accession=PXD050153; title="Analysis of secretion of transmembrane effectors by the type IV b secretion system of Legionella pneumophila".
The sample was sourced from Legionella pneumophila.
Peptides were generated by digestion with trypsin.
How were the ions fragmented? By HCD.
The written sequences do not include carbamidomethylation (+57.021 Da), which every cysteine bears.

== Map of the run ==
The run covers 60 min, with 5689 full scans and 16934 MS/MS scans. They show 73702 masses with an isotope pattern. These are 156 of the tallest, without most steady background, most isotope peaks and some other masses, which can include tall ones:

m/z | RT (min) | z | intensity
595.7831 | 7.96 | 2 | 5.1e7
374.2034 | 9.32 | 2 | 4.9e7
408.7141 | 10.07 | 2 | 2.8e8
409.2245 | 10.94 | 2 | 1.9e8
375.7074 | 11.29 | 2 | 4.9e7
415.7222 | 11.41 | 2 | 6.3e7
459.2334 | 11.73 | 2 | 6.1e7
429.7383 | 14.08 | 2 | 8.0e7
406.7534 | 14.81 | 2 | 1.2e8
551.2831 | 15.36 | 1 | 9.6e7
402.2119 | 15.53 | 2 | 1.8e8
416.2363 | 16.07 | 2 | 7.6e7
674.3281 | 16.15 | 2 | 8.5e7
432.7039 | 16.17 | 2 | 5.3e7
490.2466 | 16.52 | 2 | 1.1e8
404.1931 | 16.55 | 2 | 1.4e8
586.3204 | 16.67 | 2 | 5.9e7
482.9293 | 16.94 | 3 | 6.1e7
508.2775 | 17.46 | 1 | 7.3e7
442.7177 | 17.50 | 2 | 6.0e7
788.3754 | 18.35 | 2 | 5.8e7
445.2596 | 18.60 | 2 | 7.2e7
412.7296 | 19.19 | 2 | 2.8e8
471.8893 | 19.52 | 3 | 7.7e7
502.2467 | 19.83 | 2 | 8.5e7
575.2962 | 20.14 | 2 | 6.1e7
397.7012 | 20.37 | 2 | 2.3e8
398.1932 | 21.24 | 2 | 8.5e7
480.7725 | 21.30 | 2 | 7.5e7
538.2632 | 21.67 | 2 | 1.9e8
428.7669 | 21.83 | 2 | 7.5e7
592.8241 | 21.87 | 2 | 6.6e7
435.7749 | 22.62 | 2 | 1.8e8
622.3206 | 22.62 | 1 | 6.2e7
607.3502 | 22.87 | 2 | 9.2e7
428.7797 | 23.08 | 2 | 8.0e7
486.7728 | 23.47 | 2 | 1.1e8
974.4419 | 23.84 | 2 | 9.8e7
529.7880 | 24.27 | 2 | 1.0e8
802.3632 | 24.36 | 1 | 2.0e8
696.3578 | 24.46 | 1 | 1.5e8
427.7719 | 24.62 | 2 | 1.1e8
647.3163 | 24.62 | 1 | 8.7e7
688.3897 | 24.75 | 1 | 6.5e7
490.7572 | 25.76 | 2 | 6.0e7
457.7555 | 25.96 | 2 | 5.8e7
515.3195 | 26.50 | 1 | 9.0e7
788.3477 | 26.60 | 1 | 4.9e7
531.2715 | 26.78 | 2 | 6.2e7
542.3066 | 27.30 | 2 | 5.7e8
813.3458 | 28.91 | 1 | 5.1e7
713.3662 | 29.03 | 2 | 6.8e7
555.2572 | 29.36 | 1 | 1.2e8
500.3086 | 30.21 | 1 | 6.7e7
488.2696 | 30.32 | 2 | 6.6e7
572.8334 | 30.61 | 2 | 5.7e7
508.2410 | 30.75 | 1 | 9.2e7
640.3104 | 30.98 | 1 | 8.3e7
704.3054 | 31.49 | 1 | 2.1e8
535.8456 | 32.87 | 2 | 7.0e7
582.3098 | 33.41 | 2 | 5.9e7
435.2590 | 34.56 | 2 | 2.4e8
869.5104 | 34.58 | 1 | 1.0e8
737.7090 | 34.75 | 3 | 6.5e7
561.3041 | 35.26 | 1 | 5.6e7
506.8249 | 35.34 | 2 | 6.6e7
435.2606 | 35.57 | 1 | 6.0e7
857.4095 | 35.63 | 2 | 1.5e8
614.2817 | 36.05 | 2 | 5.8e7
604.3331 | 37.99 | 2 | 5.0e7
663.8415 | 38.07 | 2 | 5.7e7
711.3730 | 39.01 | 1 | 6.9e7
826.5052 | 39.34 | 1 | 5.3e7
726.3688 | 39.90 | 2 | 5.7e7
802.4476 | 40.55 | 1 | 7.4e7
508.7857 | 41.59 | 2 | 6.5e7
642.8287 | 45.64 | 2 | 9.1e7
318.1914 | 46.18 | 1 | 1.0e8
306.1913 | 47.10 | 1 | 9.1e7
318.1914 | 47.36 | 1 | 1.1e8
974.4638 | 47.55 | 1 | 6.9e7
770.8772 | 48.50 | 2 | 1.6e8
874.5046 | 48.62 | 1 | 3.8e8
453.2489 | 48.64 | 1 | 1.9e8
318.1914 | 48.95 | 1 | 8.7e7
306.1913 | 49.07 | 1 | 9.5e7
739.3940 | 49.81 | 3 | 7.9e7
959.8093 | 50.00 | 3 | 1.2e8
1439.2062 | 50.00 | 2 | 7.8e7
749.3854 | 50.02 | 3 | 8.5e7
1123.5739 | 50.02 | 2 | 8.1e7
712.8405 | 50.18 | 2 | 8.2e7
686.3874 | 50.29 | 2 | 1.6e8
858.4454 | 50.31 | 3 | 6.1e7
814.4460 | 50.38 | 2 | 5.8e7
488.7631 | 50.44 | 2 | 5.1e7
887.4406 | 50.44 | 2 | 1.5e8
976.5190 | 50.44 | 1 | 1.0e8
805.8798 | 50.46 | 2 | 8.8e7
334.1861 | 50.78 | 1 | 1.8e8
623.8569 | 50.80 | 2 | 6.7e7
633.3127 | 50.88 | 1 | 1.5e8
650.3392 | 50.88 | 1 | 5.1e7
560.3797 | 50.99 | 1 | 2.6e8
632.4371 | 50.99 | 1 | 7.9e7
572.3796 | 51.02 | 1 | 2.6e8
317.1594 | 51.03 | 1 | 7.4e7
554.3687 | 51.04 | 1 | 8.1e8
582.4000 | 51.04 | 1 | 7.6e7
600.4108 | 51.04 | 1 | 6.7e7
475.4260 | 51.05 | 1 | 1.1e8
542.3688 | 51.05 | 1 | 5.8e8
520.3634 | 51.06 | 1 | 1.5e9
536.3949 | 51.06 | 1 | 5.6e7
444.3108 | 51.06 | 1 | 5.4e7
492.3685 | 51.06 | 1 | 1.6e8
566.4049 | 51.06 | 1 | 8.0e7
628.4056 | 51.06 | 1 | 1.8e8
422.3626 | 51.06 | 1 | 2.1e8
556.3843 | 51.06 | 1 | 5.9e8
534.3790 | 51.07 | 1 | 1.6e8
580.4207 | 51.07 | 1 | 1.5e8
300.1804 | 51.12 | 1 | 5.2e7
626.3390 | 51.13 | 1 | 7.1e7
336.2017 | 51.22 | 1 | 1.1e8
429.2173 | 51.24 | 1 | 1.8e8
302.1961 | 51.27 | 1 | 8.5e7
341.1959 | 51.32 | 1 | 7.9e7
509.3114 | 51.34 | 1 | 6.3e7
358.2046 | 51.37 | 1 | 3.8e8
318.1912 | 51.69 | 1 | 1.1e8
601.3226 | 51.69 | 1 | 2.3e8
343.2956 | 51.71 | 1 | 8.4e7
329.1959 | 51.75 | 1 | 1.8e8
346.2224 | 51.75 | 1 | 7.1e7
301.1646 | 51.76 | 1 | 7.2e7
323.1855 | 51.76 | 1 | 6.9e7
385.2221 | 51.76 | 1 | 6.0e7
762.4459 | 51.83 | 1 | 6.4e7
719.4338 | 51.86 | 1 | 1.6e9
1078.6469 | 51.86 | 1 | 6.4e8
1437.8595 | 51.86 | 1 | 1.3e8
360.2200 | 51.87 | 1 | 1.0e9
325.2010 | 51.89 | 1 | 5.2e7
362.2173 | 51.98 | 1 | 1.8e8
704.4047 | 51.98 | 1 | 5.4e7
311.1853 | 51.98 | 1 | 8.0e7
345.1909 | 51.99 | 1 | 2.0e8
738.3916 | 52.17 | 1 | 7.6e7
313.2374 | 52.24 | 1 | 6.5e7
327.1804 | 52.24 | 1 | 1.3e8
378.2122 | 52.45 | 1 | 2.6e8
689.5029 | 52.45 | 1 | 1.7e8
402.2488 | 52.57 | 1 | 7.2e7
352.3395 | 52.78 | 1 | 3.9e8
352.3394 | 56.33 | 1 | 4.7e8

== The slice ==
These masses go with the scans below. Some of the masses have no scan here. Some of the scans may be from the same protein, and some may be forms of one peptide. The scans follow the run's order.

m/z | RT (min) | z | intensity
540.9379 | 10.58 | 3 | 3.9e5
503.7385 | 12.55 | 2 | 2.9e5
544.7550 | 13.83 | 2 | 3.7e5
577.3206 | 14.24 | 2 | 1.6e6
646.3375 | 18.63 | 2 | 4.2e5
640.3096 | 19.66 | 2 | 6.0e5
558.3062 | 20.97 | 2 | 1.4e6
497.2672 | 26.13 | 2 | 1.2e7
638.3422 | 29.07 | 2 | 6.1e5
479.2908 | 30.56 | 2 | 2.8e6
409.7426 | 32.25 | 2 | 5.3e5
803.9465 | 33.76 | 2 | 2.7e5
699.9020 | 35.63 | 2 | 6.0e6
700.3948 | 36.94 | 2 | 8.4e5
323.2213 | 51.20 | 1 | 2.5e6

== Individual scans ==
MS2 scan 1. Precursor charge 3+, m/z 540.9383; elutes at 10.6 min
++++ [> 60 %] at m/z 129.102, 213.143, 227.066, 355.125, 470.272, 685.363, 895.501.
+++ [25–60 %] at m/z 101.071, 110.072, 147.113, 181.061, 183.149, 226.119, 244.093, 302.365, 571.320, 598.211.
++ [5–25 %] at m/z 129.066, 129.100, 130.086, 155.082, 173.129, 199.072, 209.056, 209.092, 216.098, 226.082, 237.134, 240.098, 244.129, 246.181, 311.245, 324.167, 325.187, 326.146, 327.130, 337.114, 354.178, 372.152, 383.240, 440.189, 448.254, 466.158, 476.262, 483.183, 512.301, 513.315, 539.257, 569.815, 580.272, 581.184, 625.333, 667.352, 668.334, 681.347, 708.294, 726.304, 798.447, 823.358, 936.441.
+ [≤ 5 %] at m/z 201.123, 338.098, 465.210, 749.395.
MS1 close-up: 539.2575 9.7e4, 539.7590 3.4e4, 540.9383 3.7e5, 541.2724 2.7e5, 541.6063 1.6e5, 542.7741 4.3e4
Annotated peaks:
- y1 +K, 147.113
- y2 +V, 246.181
- y3 +H, 383.240
- y4 +S, 470.272
- y5 +T, 571.320
- y6 +N, 685.363
- y7 +I, 798.447
- y8 +P, 895.501
- y8++, 448.254
- y9++ +K, 512.301
- y10++ +D, 569.815
- b2 +[Gln->pyro-Glu]-QD, 227.066
- b3 +Q, 355.125
- b4 +Q, 483.183
- b5 +D, 598.211
- b6 +K, 726.304
- b7 +P, 823.358
- b8 +I, 936.441
- y1-H2O, 129.102
- y1-NH3, 130.086
- y6-H2O, 667.352
- y6-NH3, 668.334
- y11-NH3++, 625.333
- b2-H2O, 209.056
- b3-H2O, 337.114
- b3-NH3, 338.098
- b4-NH3, 466.158
- b5-NH3, 581.184
- b6-H2O, 708.294
- a2, 199.072
- a3, 327.130
- int. NT, 216.098
- int. HV, 237.134
- int. DQ, 244.093
- int. DK, 244.129
- int. SHV, 324.167
- int. PIN, 325.187
- int. TSH, 326.146
- int. DQQ, 372.152
- int. NTSH, 440.189
- imm(Q), 101.071
- imm(H), 110.072
Top hit: [Gln->pyro-Glu]-QDQQDKPINTSHVK [secure, 99%]

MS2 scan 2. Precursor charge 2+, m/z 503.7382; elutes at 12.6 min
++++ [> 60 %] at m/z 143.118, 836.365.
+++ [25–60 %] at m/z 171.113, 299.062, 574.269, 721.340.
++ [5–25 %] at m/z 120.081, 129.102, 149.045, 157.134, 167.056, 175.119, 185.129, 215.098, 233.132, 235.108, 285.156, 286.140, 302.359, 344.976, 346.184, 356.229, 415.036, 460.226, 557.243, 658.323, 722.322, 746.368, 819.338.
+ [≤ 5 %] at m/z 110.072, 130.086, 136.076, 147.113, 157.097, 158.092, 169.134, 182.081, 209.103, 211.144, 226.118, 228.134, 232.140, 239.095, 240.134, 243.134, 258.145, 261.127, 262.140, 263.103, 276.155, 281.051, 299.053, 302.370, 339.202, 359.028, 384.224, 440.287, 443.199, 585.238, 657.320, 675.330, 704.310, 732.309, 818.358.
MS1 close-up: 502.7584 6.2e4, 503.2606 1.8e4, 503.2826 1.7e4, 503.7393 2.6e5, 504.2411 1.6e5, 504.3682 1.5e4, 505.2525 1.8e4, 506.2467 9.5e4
Annotated peaks:
- y1 +R, 175.119
- y2 +G, 232.140
- y3 +N, 346.184
- y4 +N, 460.226
- y5 +N, 574.269
- y6 +F, 721.340
- y7 +D, 836.365
- b2 +AV, 171.113
- b3 +D, 286.140
- y1-NH3, 158.092
- y4-NH3, 443.199
- y5-NH3, 557.243
- y6-NH3, 704.310
- y7-H2O, 818.358
- y7-NH3, 819.338
- a2, 143.118
- a3, 258.145
- int. DF-CO, 235.108
- int. DF, 263.103
- imm(F), 120.081
Top hit: AVDFNNNGR [secure, 99%]

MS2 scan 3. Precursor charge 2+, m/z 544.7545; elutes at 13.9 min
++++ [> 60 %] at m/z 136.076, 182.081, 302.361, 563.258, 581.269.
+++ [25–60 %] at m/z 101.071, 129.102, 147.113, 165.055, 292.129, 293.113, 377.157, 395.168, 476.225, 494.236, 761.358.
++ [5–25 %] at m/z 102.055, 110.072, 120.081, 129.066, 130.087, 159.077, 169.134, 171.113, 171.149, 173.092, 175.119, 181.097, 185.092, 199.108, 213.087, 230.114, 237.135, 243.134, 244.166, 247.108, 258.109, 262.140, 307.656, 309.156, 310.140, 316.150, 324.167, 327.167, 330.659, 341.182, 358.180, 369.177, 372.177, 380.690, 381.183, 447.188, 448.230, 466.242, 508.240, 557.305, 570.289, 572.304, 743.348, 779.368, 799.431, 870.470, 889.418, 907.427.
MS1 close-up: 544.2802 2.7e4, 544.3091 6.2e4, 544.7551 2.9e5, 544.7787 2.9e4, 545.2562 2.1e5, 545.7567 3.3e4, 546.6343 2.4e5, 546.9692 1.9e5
Annotated peaks:
- y1 +Y, 182.081
- y2 +Q, 310.140
- y4 +PT, 508.240
- b2 +EQ, 258.109
- b3 +H, 395.168
- b4 +V, 494.236
- b5 +S, 581.269
- b7 +PT, 779.368
- b8 +Q, 907.427
- y2-H2O, 292.129
- y2-NH3, 293.113
- b3-H2O, 377.157
- b4-H2O, 476.225
- b5-H2O, 563.258
- b6-H2O++, 330.659
- b7-H2O, 761.358
- b7-H2O++, 381.183
- b8-H2O, 889.418
- a1, 102.055
- a2, 230.114
- a4, 466.242
- int. PT-CO, 171.113
- int. PT-H2O, 181.097
- int. SP, 185.092
- int. PT, 199.108
- int. HV, 237.135
- int. PTQ-H2O, 309.156
- int. HVS, 324.167
- int. PTQ, 327.167
- imm(Q), 101.071
- imm(H), 110.072
- imm(Y), 136.076
Top hit: EQHVSPTQY [secure, 99%]

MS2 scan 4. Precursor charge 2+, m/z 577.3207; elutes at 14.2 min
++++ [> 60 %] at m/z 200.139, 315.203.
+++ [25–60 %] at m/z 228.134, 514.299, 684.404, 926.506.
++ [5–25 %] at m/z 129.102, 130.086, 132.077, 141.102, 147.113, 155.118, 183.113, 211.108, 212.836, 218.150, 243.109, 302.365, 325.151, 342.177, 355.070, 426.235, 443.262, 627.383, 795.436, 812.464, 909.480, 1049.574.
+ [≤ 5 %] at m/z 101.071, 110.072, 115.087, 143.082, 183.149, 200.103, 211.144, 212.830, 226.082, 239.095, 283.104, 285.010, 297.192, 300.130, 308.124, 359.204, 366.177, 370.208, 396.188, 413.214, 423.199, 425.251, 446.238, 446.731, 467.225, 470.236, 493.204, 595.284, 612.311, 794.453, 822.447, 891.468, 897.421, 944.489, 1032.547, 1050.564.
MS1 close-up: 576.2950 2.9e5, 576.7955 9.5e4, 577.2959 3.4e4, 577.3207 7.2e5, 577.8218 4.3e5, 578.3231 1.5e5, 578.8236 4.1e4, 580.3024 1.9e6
Annotated peaks:
- y1 +K, 147.113
- y2 +A, 218.150
- y3 +P, 315.203
- y4 +Q, 443.262
- y5 +A, 514.299
- y6 +I, 627.383
- y7 +G, 684.404
- y8 +Q, 812.464
- y9 +N, 926.506
- b2 +NL, 228.134
- b3 +N, 342.177
- b4 +Q, 470.236
- y1-H2O, 129.102
- y1-NH3, 130.086
- y3-H2O, 297.192
- y4-H2O, 425.251
- y4-NH3, 426.235
- y8-NH3, 795.436
- y9-NH3, 909.480
- b2-NH3, 211.108
- b3-NH3, 325.151
- a2, 200.139
- int. AQ, 200.103
- int. NQ, 243.109
- int. NQG, 300.130
- int. QGIA, 370.208
- int. LNQG, 413.214
- imm(Q), 101.071
Top hit: NLNQGIAQPAK [secure, 99%]

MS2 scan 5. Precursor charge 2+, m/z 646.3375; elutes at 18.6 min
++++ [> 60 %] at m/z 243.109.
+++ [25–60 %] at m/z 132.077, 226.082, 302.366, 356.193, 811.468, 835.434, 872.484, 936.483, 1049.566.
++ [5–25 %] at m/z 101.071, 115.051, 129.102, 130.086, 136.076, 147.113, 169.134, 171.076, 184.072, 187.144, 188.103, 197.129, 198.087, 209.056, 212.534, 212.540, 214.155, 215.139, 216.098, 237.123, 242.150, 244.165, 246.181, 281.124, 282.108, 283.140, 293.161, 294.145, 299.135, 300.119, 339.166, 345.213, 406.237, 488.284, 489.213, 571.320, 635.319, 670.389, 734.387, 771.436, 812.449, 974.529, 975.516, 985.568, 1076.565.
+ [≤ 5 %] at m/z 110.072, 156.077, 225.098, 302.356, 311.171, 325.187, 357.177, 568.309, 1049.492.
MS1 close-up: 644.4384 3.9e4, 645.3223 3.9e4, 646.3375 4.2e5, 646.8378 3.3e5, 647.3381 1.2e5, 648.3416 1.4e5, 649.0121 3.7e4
Annotated peaks:
- y1 +K, 147.113
- y2 +V, 246.181
- y4 +NQ, 488.284
- y5 +M[Oxidation], 635.319
- y6 +V, 734.387
- y7 +T, 835.434
- y8 +T, 936.483
- y9 +L, 1049.566
- b2 +NQ, 243.109
- b3 +L, 356.193
- y1-H2O, 129.102
- y1-NH3, 130.086
- y5-CH4SO, 571.320
- y6-CH4SO, 670.389
- y7-CH4SO, 771.436
- y8-CH4SO, 872.484
- y9-CH4SO, 985.568
- b2-H2O, 225.098
- b2-NH3, 226.082
- b3-NH3, 339.166
- int. LT-CO, 187.144
- int. LT-H2O, 197.129
- int. QL-CO, 214.155
- int. LT, 215.139
- int. QL, 242.150
- int. VM[Oxidation]NQ, 489.213
- imm(Q), 101.071
Top hit: NQLTTVM[Oxidation]NQVK [secure, 99%]

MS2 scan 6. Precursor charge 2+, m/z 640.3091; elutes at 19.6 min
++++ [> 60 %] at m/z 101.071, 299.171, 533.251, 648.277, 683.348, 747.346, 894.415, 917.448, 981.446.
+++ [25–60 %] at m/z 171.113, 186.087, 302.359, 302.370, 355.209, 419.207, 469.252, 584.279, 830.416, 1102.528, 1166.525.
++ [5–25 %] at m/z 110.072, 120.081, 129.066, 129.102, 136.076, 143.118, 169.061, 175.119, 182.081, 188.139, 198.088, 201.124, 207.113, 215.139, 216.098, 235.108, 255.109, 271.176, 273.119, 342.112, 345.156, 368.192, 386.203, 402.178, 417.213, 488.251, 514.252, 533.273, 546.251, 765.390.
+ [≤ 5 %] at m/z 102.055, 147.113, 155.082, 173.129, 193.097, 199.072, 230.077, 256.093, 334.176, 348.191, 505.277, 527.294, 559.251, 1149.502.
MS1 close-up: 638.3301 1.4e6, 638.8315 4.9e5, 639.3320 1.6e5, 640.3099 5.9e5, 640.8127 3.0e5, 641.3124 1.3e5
Annotated peaks:
- y1 +R, 175.119
- y3 +PM[Oxidation], 419.207
- y4 +N, 533.251
- y5 +D, 648.277
- y6 +V, 747.346
- y7 +F, 894.415
- y8 +S, 981.446
- y10 +GQ, 1166.525
- b2 +IG, 171.113
- b3 +Q, 299.171
- b4 +S, 386.203
- b5 +F, 533.273
- y3-CH4SO, 355.209
- y3-NH3, 402.178
- y4-CH4SO, 469.252
- y5-CH4SO, 584.279
- y6-CH4SO, 683.348
- y7-CH4SO, 830.416
- y8-CH4SO, 917.448
- y9-H2O++, 546.251
- y10-CH4SO, 1102.528
- y10-NH3, 1149.502
- b4-H2O, 368.192
- a2, 143.118
- a3, 271.176
- a5, 505.277
- int. GQ, 186.087
- int. QS-H2O, 198.088
- int. SF-CO, 207.113
- int. QS, 216.098
- int. DN, 230.077
- int. SF, 235.108
- int. GQS-H2O, 255.109
- int. GQS, 273.119
- int. SFV, 334.176
- imm(Q), 101.071
- imm(F), 120.081
Top hit: IGQSFVDNPM[Oxidation]R [secure, 99%]

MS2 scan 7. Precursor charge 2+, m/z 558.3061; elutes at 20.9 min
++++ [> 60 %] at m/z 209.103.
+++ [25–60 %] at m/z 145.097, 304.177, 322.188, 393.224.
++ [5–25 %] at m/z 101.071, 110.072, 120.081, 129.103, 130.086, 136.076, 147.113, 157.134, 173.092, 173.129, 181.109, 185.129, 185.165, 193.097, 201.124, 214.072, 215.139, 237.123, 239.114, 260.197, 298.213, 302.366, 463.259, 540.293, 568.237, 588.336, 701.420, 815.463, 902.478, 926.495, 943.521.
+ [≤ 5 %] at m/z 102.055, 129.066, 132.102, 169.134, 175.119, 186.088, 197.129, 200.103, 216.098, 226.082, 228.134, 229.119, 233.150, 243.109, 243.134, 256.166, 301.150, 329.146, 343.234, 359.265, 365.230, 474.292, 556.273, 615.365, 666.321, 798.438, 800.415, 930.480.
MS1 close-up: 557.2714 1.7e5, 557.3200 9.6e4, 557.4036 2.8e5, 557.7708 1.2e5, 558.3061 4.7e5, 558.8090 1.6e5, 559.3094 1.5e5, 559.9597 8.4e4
Annotated peaks:
- y1 +K, 147.113
- y2 +I, 260.197
- y3 +V, 359.265
- y4 +D, 474.292
- y5 +N, 588.336
- y6 +L, 701.420
- y7 +N, 815.463
- y8 +Q, 943.521
- b2 +TA, 173.092
- b3 +Q, 301.150
- y1-H2O, 129.103
- y1-NH3, 130.086
- y7-NH3, 798.438
- y8-NH3, 926.495
- y8-H2O++, 463.259
- a2, 145.097
- int. NDV, 329.146
- imm(Q), 101.071
Top hit: TAQNLNDVIK [secure, 99%]

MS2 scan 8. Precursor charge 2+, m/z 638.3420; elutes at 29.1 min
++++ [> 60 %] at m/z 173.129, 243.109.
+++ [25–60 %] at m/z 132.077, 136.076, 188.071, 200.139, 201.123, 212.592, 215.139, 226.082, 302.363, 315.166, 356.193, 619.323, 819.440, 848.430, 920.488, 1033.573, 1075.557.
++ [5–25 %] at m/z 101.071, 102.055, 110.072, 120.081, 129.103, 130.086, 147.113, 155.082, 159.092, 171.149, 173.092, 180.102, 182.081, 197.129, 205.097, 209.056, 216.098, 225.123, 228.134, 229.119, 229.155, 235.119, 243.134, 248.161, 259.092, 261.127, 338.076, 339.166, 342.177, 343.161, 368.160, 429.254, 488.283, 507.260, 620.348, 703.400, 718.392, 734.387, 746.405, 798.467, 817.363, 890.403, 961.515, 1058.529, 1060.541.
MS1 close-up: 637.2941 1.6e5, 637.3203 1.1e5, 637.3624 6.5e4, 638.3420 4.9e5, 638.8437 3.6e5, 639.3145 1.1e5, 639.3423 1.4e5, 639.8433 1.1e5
Relative to scan 5, the neutral mass is about 15.99 Da lighter. Shared peaks include scan 5's b2, b3, y1 and y4. Shifted by that mass: scan 5's y5 to 619.323, y6 to 718.392, y7 to 819.440, y8 to 920.488, y9 to 1033.573.
Annotated peaks:
- y1 +K, 147.113
- y4 +NQV, 488.283
- y5 +M, 619.323
- y6 +V, 718.392
- y7 +T, 819.440
- y8 +T, 920.488
- y9 +L, 1033.573
- b2 +NQ, 243.109
- b3 +L, 356.193
- y1-H2O, 129.103
- y1-NH3, 130.086
- y2-NH3, 229.155
- b2-NH3, 226.082
- b3-NH3, 339.166
- int. NQV, 342.177
- imm(Q), 101.071
Top hit: NQLTTVMNQVK [secure, 99%]

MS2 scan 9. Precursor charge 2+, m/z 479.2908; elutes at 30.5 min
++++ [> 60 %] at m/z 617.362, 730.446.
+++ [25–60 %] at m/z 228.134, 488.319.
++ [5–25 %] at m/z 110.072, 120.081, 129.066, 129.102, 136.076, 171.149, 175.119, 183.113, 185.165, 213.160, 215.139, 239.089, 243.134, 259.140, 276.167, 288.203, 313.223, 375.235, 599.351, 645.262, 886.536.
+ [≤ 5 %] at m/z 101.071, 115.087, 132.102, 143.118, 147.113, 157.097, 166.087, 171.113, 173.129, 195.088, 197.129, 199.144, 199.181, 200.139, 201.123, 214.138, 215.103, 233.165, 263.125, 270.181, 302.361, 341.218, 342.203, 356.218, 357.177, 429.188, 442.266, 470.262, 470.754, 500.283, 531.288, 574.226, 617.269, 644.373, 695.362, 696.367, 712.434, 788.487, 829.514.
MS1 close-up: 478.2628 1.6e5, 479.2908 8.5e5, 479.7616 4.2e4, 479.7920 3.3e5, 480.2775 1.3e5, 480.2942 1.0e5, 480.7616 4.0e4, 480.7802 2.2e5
Annotated peaks:
- y1 +R, 175.119
- y2 +T, 276.167
- y3 +V, 375.235
- y4 +L, 488.319
- y5 +E, 617.362
- y6 +I, 730.446
- y7 +V, 829.514
- y8 +G, 886.536
- b2 +AG, 129.066
- b3 +V, 228.134
- b4 +I, 341.218
- b5 +E, 470.262
- y2-NH3, 259.140
- y5-H2O, 599.351
- y6-H2O, 712.434
- a2, 101.071
- a3, 200.139
- a4, 313.223
- a5, 442.266
- int. GV-CO, 129.102
- int. GV, 157.097
- int. VT-CO, 173.129
- int. VT-H2O, 183.113
- int. VI-CO, 185.165
- int. VT, 201.123
- int. VI, 213.160
- int. IE-CO, 215.139
- int. IE, 243.134
- int. GVI, 270.181
- int. VIE, 342.203
- int. IEL, 356.218
Top hit: AGVIELVTR [secure, 99%]

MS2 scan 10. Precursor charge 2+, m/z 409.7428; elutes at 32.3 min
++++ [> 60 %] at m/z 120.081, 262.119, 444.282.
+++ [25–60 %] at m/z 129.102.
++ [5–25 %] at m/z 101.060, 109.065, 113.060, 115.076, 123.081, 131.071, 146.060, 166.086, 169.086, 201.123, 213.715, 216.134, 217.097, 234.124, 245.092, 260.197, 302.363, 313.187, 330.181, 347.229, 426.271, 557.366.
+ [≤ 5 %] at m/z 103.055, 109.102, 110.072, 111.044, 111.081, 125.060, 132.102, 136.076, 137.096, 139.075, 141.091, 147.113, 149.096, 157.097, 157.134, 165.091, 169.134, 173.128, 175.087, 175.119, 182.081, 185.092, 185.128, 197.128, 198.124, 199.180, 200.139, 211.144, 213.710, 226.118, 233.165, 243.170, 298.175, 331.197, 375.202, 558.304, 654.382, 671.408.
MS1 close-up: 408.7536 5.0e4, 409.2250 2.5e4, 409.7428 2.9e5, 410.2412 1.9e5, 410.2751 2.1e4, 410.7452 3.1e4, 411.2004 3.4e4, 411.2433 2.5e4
Annotated peaks:
- y1 +L, 132.102
- y2 +K, 260.197
- y3 +S, 347.229
- y4 +P, 444.282
- y5 +I, 557.366
- y6 +N, 671.408
- b2 +FN, 262.119
- b3 +I, 375.202
- y2-NH3, 243.170
- y4-H2O, 426.271
- y6-NH3, 654.382
- b2-NH3, 245.092
- a2, 234.124
- int. PS-CO, 157.097
- int. PS, 185.092
- int. SK-H2O, 198.124
- int. IP, 211.144
- int. SK, 216.134
- int. IPS, 298.175
- int. PSK, 313.187
- imm(F), 120.081
Top hit: FNIPSKL [secure, 99%]

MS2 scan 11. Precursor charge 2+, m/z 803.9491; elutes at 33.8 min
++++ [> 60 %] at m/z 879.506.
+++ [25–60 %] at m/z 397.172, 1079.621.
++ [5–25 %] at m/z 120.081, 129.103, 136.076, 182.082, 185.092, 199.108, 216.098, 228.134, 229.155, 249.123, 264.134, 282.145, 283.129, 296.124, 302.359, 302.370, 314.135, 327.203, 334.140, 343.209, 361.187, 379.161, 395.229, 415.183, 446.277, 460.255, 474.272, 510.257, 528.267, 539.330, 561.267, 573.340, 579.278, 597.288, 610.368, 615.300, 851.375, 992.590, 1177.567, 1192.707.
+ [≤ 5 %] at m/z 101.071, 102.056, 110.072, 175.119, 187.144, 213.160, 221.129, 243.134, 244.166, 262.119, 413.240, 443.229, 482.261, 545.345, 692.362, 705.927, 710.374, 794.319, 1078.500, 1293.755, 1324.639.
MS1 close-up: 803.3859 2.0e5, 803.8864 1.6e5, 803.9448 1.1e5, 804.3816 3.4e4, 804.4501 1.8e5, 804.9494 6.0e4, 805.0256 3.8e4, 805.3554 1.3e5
Annotated peaks:
- y1 +R, 175.119
- y3 +PA, 343.209
- y5 +PV, 539.330
- y6 +A, 610.368
- y9 +PTA, 879.506
- y10 +L, 992.590
- y11 +S, 1079.621
- y12 +I, 1192.707
- y13 +T, 1293.755
- b3 +N[Deamidated]PT, 314.135
- b4 +T, 415.183
- b5 +I, 528.267
- b6 +S, 615.300
- b3-H2O, 296.124
- b4-H2O, 397.172
- b5-H2O, 510.257
- b6-H2O, 597.288
- b7-H2O, 710.374
- a2, 185.092
- int. PT, 199.108
- int. PTTI, 413.240
Top hit: N[Deamidated]PTTISLPTAAPVPAR [probable, 90%]

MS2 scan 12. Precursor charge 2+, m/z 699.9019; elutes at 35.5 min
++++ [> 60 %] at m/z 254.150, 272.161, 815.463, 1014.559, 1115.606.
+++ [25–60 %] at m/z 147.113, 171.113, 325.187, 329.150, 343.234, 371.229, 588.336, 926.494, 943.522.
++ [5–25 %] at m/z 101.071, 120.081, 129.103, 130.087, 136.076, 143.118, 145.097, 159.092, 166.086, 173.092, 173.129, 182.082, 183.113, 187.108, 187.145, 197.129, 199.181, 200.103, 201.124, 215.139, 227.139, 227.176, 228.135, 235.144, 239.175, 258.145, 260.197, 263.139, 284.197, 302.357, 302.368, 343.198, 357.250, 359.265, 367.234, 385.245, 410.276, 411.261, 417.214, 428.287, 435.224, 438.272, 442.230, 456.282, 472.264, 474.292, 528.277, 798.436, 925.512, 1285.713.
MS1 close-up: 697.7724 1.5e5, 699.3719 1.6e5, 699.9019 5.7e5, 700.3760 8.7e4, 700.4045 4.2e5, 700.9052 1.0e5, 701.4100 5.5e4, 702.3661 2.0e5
Compared with scan 7, the neutral mass is about 283.19 Da heavier. The peaks in common include that scan's y1, y2, y3, y4, y5, y7 and y8. Shifted by that mass: scan 7's b2 to 456.282 (b5 here).
Annotated peaks:
- y1 +K, 147.113
- y2 +I, 260.197
- y3 +V, 359.265
- y4 +D, 474.292
- y5 +N, 588.336
- y7 +NL, 815.463
- y8 +Q, 943.522
- y8++, 472.264
- y9 +A, 1014.559
- y10 +T, 1115.606
- y12 +GL, 1285.713
- b2 +LG, 171.113
- b3 +L, 284.197
- b4 +T, 385.245
- b5 +A, 456.282
- b9, 925.512
- y1-H2O, 129.103
- y1-NH3, 130.087
- y7-NH3, 798.436
- y8-NH3, 926.494
- b4-H2O, 367.234
- b5-H2O, 438.272
- a2, 143.118
- a4, 357.250
- a5, 428.287
- int. TA-CO, 145.097
- int. TA, 173.092
- int. LT-CO, 187.145
- int. LT-H2O, 197.129
- int. AQ, 200.103
- int. LT, 215.139
- int. NL, 228.135
- int. GLT-H2O, 254.150
- int. GLT, 272.161
- int. GLTA, 343.198
- int. LNDV, 442.230
- imm(Q), 101.071
Top hit: LGLTAQNLNDVIK [secure, 99%]

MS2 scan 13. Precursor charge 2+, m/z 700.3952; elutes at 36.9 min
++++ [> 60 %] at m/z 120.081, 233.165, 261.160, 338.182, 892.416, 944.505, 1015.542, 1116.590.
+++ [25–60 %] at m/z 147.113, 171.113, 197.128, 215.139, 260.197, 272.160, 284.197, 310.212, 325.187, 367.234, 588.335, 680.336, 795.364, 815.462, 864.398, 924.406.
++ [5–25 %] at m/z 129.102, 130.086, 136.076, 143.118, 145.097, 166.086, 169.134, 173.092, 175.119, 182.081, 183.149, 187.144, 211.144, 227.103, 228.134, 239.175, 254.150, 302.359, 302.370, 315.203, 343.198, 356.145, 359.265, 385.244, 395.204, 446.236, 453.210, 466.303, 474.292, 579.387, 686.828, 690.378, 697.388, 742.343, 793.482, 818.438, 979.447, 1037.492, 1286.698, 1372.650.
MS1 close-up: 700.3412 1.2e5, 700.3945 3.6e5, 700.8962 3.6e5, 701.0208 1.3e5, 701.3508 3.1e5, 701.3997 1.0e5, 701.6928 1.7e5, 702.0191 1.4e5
Against scan 12, this peptide measures about 0.99 Da heavier. The peaks in common include that scan's b3, b4, y1, y2, y3, y4, y5 and y7. Shifted by that mass: that scan's y8 to 944.505, y9 to 1015.542, y10 to 1116.590, y12 to 1286.698.
Annotated peaks:
- y1 +K, 147.113
- y2 +I, 260.197
- y3 +V, 359.265
- y4 +D, 474.292
- y5 +N, 588.335
- y7 +NL, 815.462
- y8 +Q[Deamidated], 944.505
- y9 +A, 1015.542
- y10 +T, 1116.590
- y12 +GL, 1286.698
- b2 +LG, 171.113
- b3 +L, 284.197
- b4 +T, 385.244
- y1-H2O, 129.102
- y1-NH3, 130.086
- b4-H2O, 367.234
- a2, 143.118
- int. GLT-H2O, 254.150
- int. GLT, 272.160
- int. GLTA, 343.198
Top hit: LGLTAQ[Deamidated]NLNDVIK [secure, 99%]

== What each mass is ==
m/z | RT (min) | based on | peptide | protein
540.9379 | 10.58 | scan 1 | [Gln->pyro-Glu]-QDQQDKPINTSHVK | Peptidase, M23/M37 family (A0A378K3E8)
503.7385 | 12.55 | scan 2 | AVDFNNNGR | mltB
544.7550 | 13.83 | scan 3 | EQHVSPTQY | mltB
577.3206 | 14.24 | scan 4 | NLNQGIAQPAK | mltB
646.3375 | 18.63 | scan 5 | NQLTTVM[Oxidation]NQVK | mltB
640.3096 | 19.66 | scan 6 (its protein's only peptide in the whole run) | IGQSFVDNPM[Oxidation]R | Integral membrane protein (PIN domain superfamily) (Q5ZXV8) (rests on one peptide)
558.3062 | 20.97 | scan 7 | TAQNLNDVIK | Peptidase, M23/M37 family (A0A378K3E8)
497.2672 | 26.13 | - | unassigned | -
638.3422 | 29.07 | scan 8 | NQLTTVMNQVK | mltB
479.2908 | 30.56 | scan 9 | AGVIELVTR | mltB
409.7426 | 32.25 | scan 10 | FNIPSKL | Peptidase, M23/M37 family (A0A378K3E8)
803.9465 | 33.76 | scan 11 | N[Deamidated]PTTISLPTAAPVPAR | Peptidase, M23/M37 family (A0A378K3E8)
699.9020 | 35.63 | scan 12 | LGLTAQNLNDVIK | Peptidase, M23/M37 family (A0A378K3E8)
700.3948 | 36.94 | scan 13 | LGLTAQ[Deamidated]NLNDVIK | Peptidase, M23/M37 family (A0A378K3E8)
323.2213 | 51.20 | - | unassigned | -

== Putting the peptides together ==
- Scans 1, 7, 10, 11, 12 and 13: 5 peptides of Peptidase, M23/M37 family (NCTC12000_00705, A0A378K3E8). These scans cover residues 90-103, 126-138, 217-223 and 427-442 of its 477 residues.
- Scans 2, 3, 4, 5, 8 and 9: 5 peptides of Lytic murein transglycosylase B (mltB, A0A4Q5N8K2). These scans cover residues 56-66, 175-183, 205-213, 237-247 and 288-296 of its 347 residues.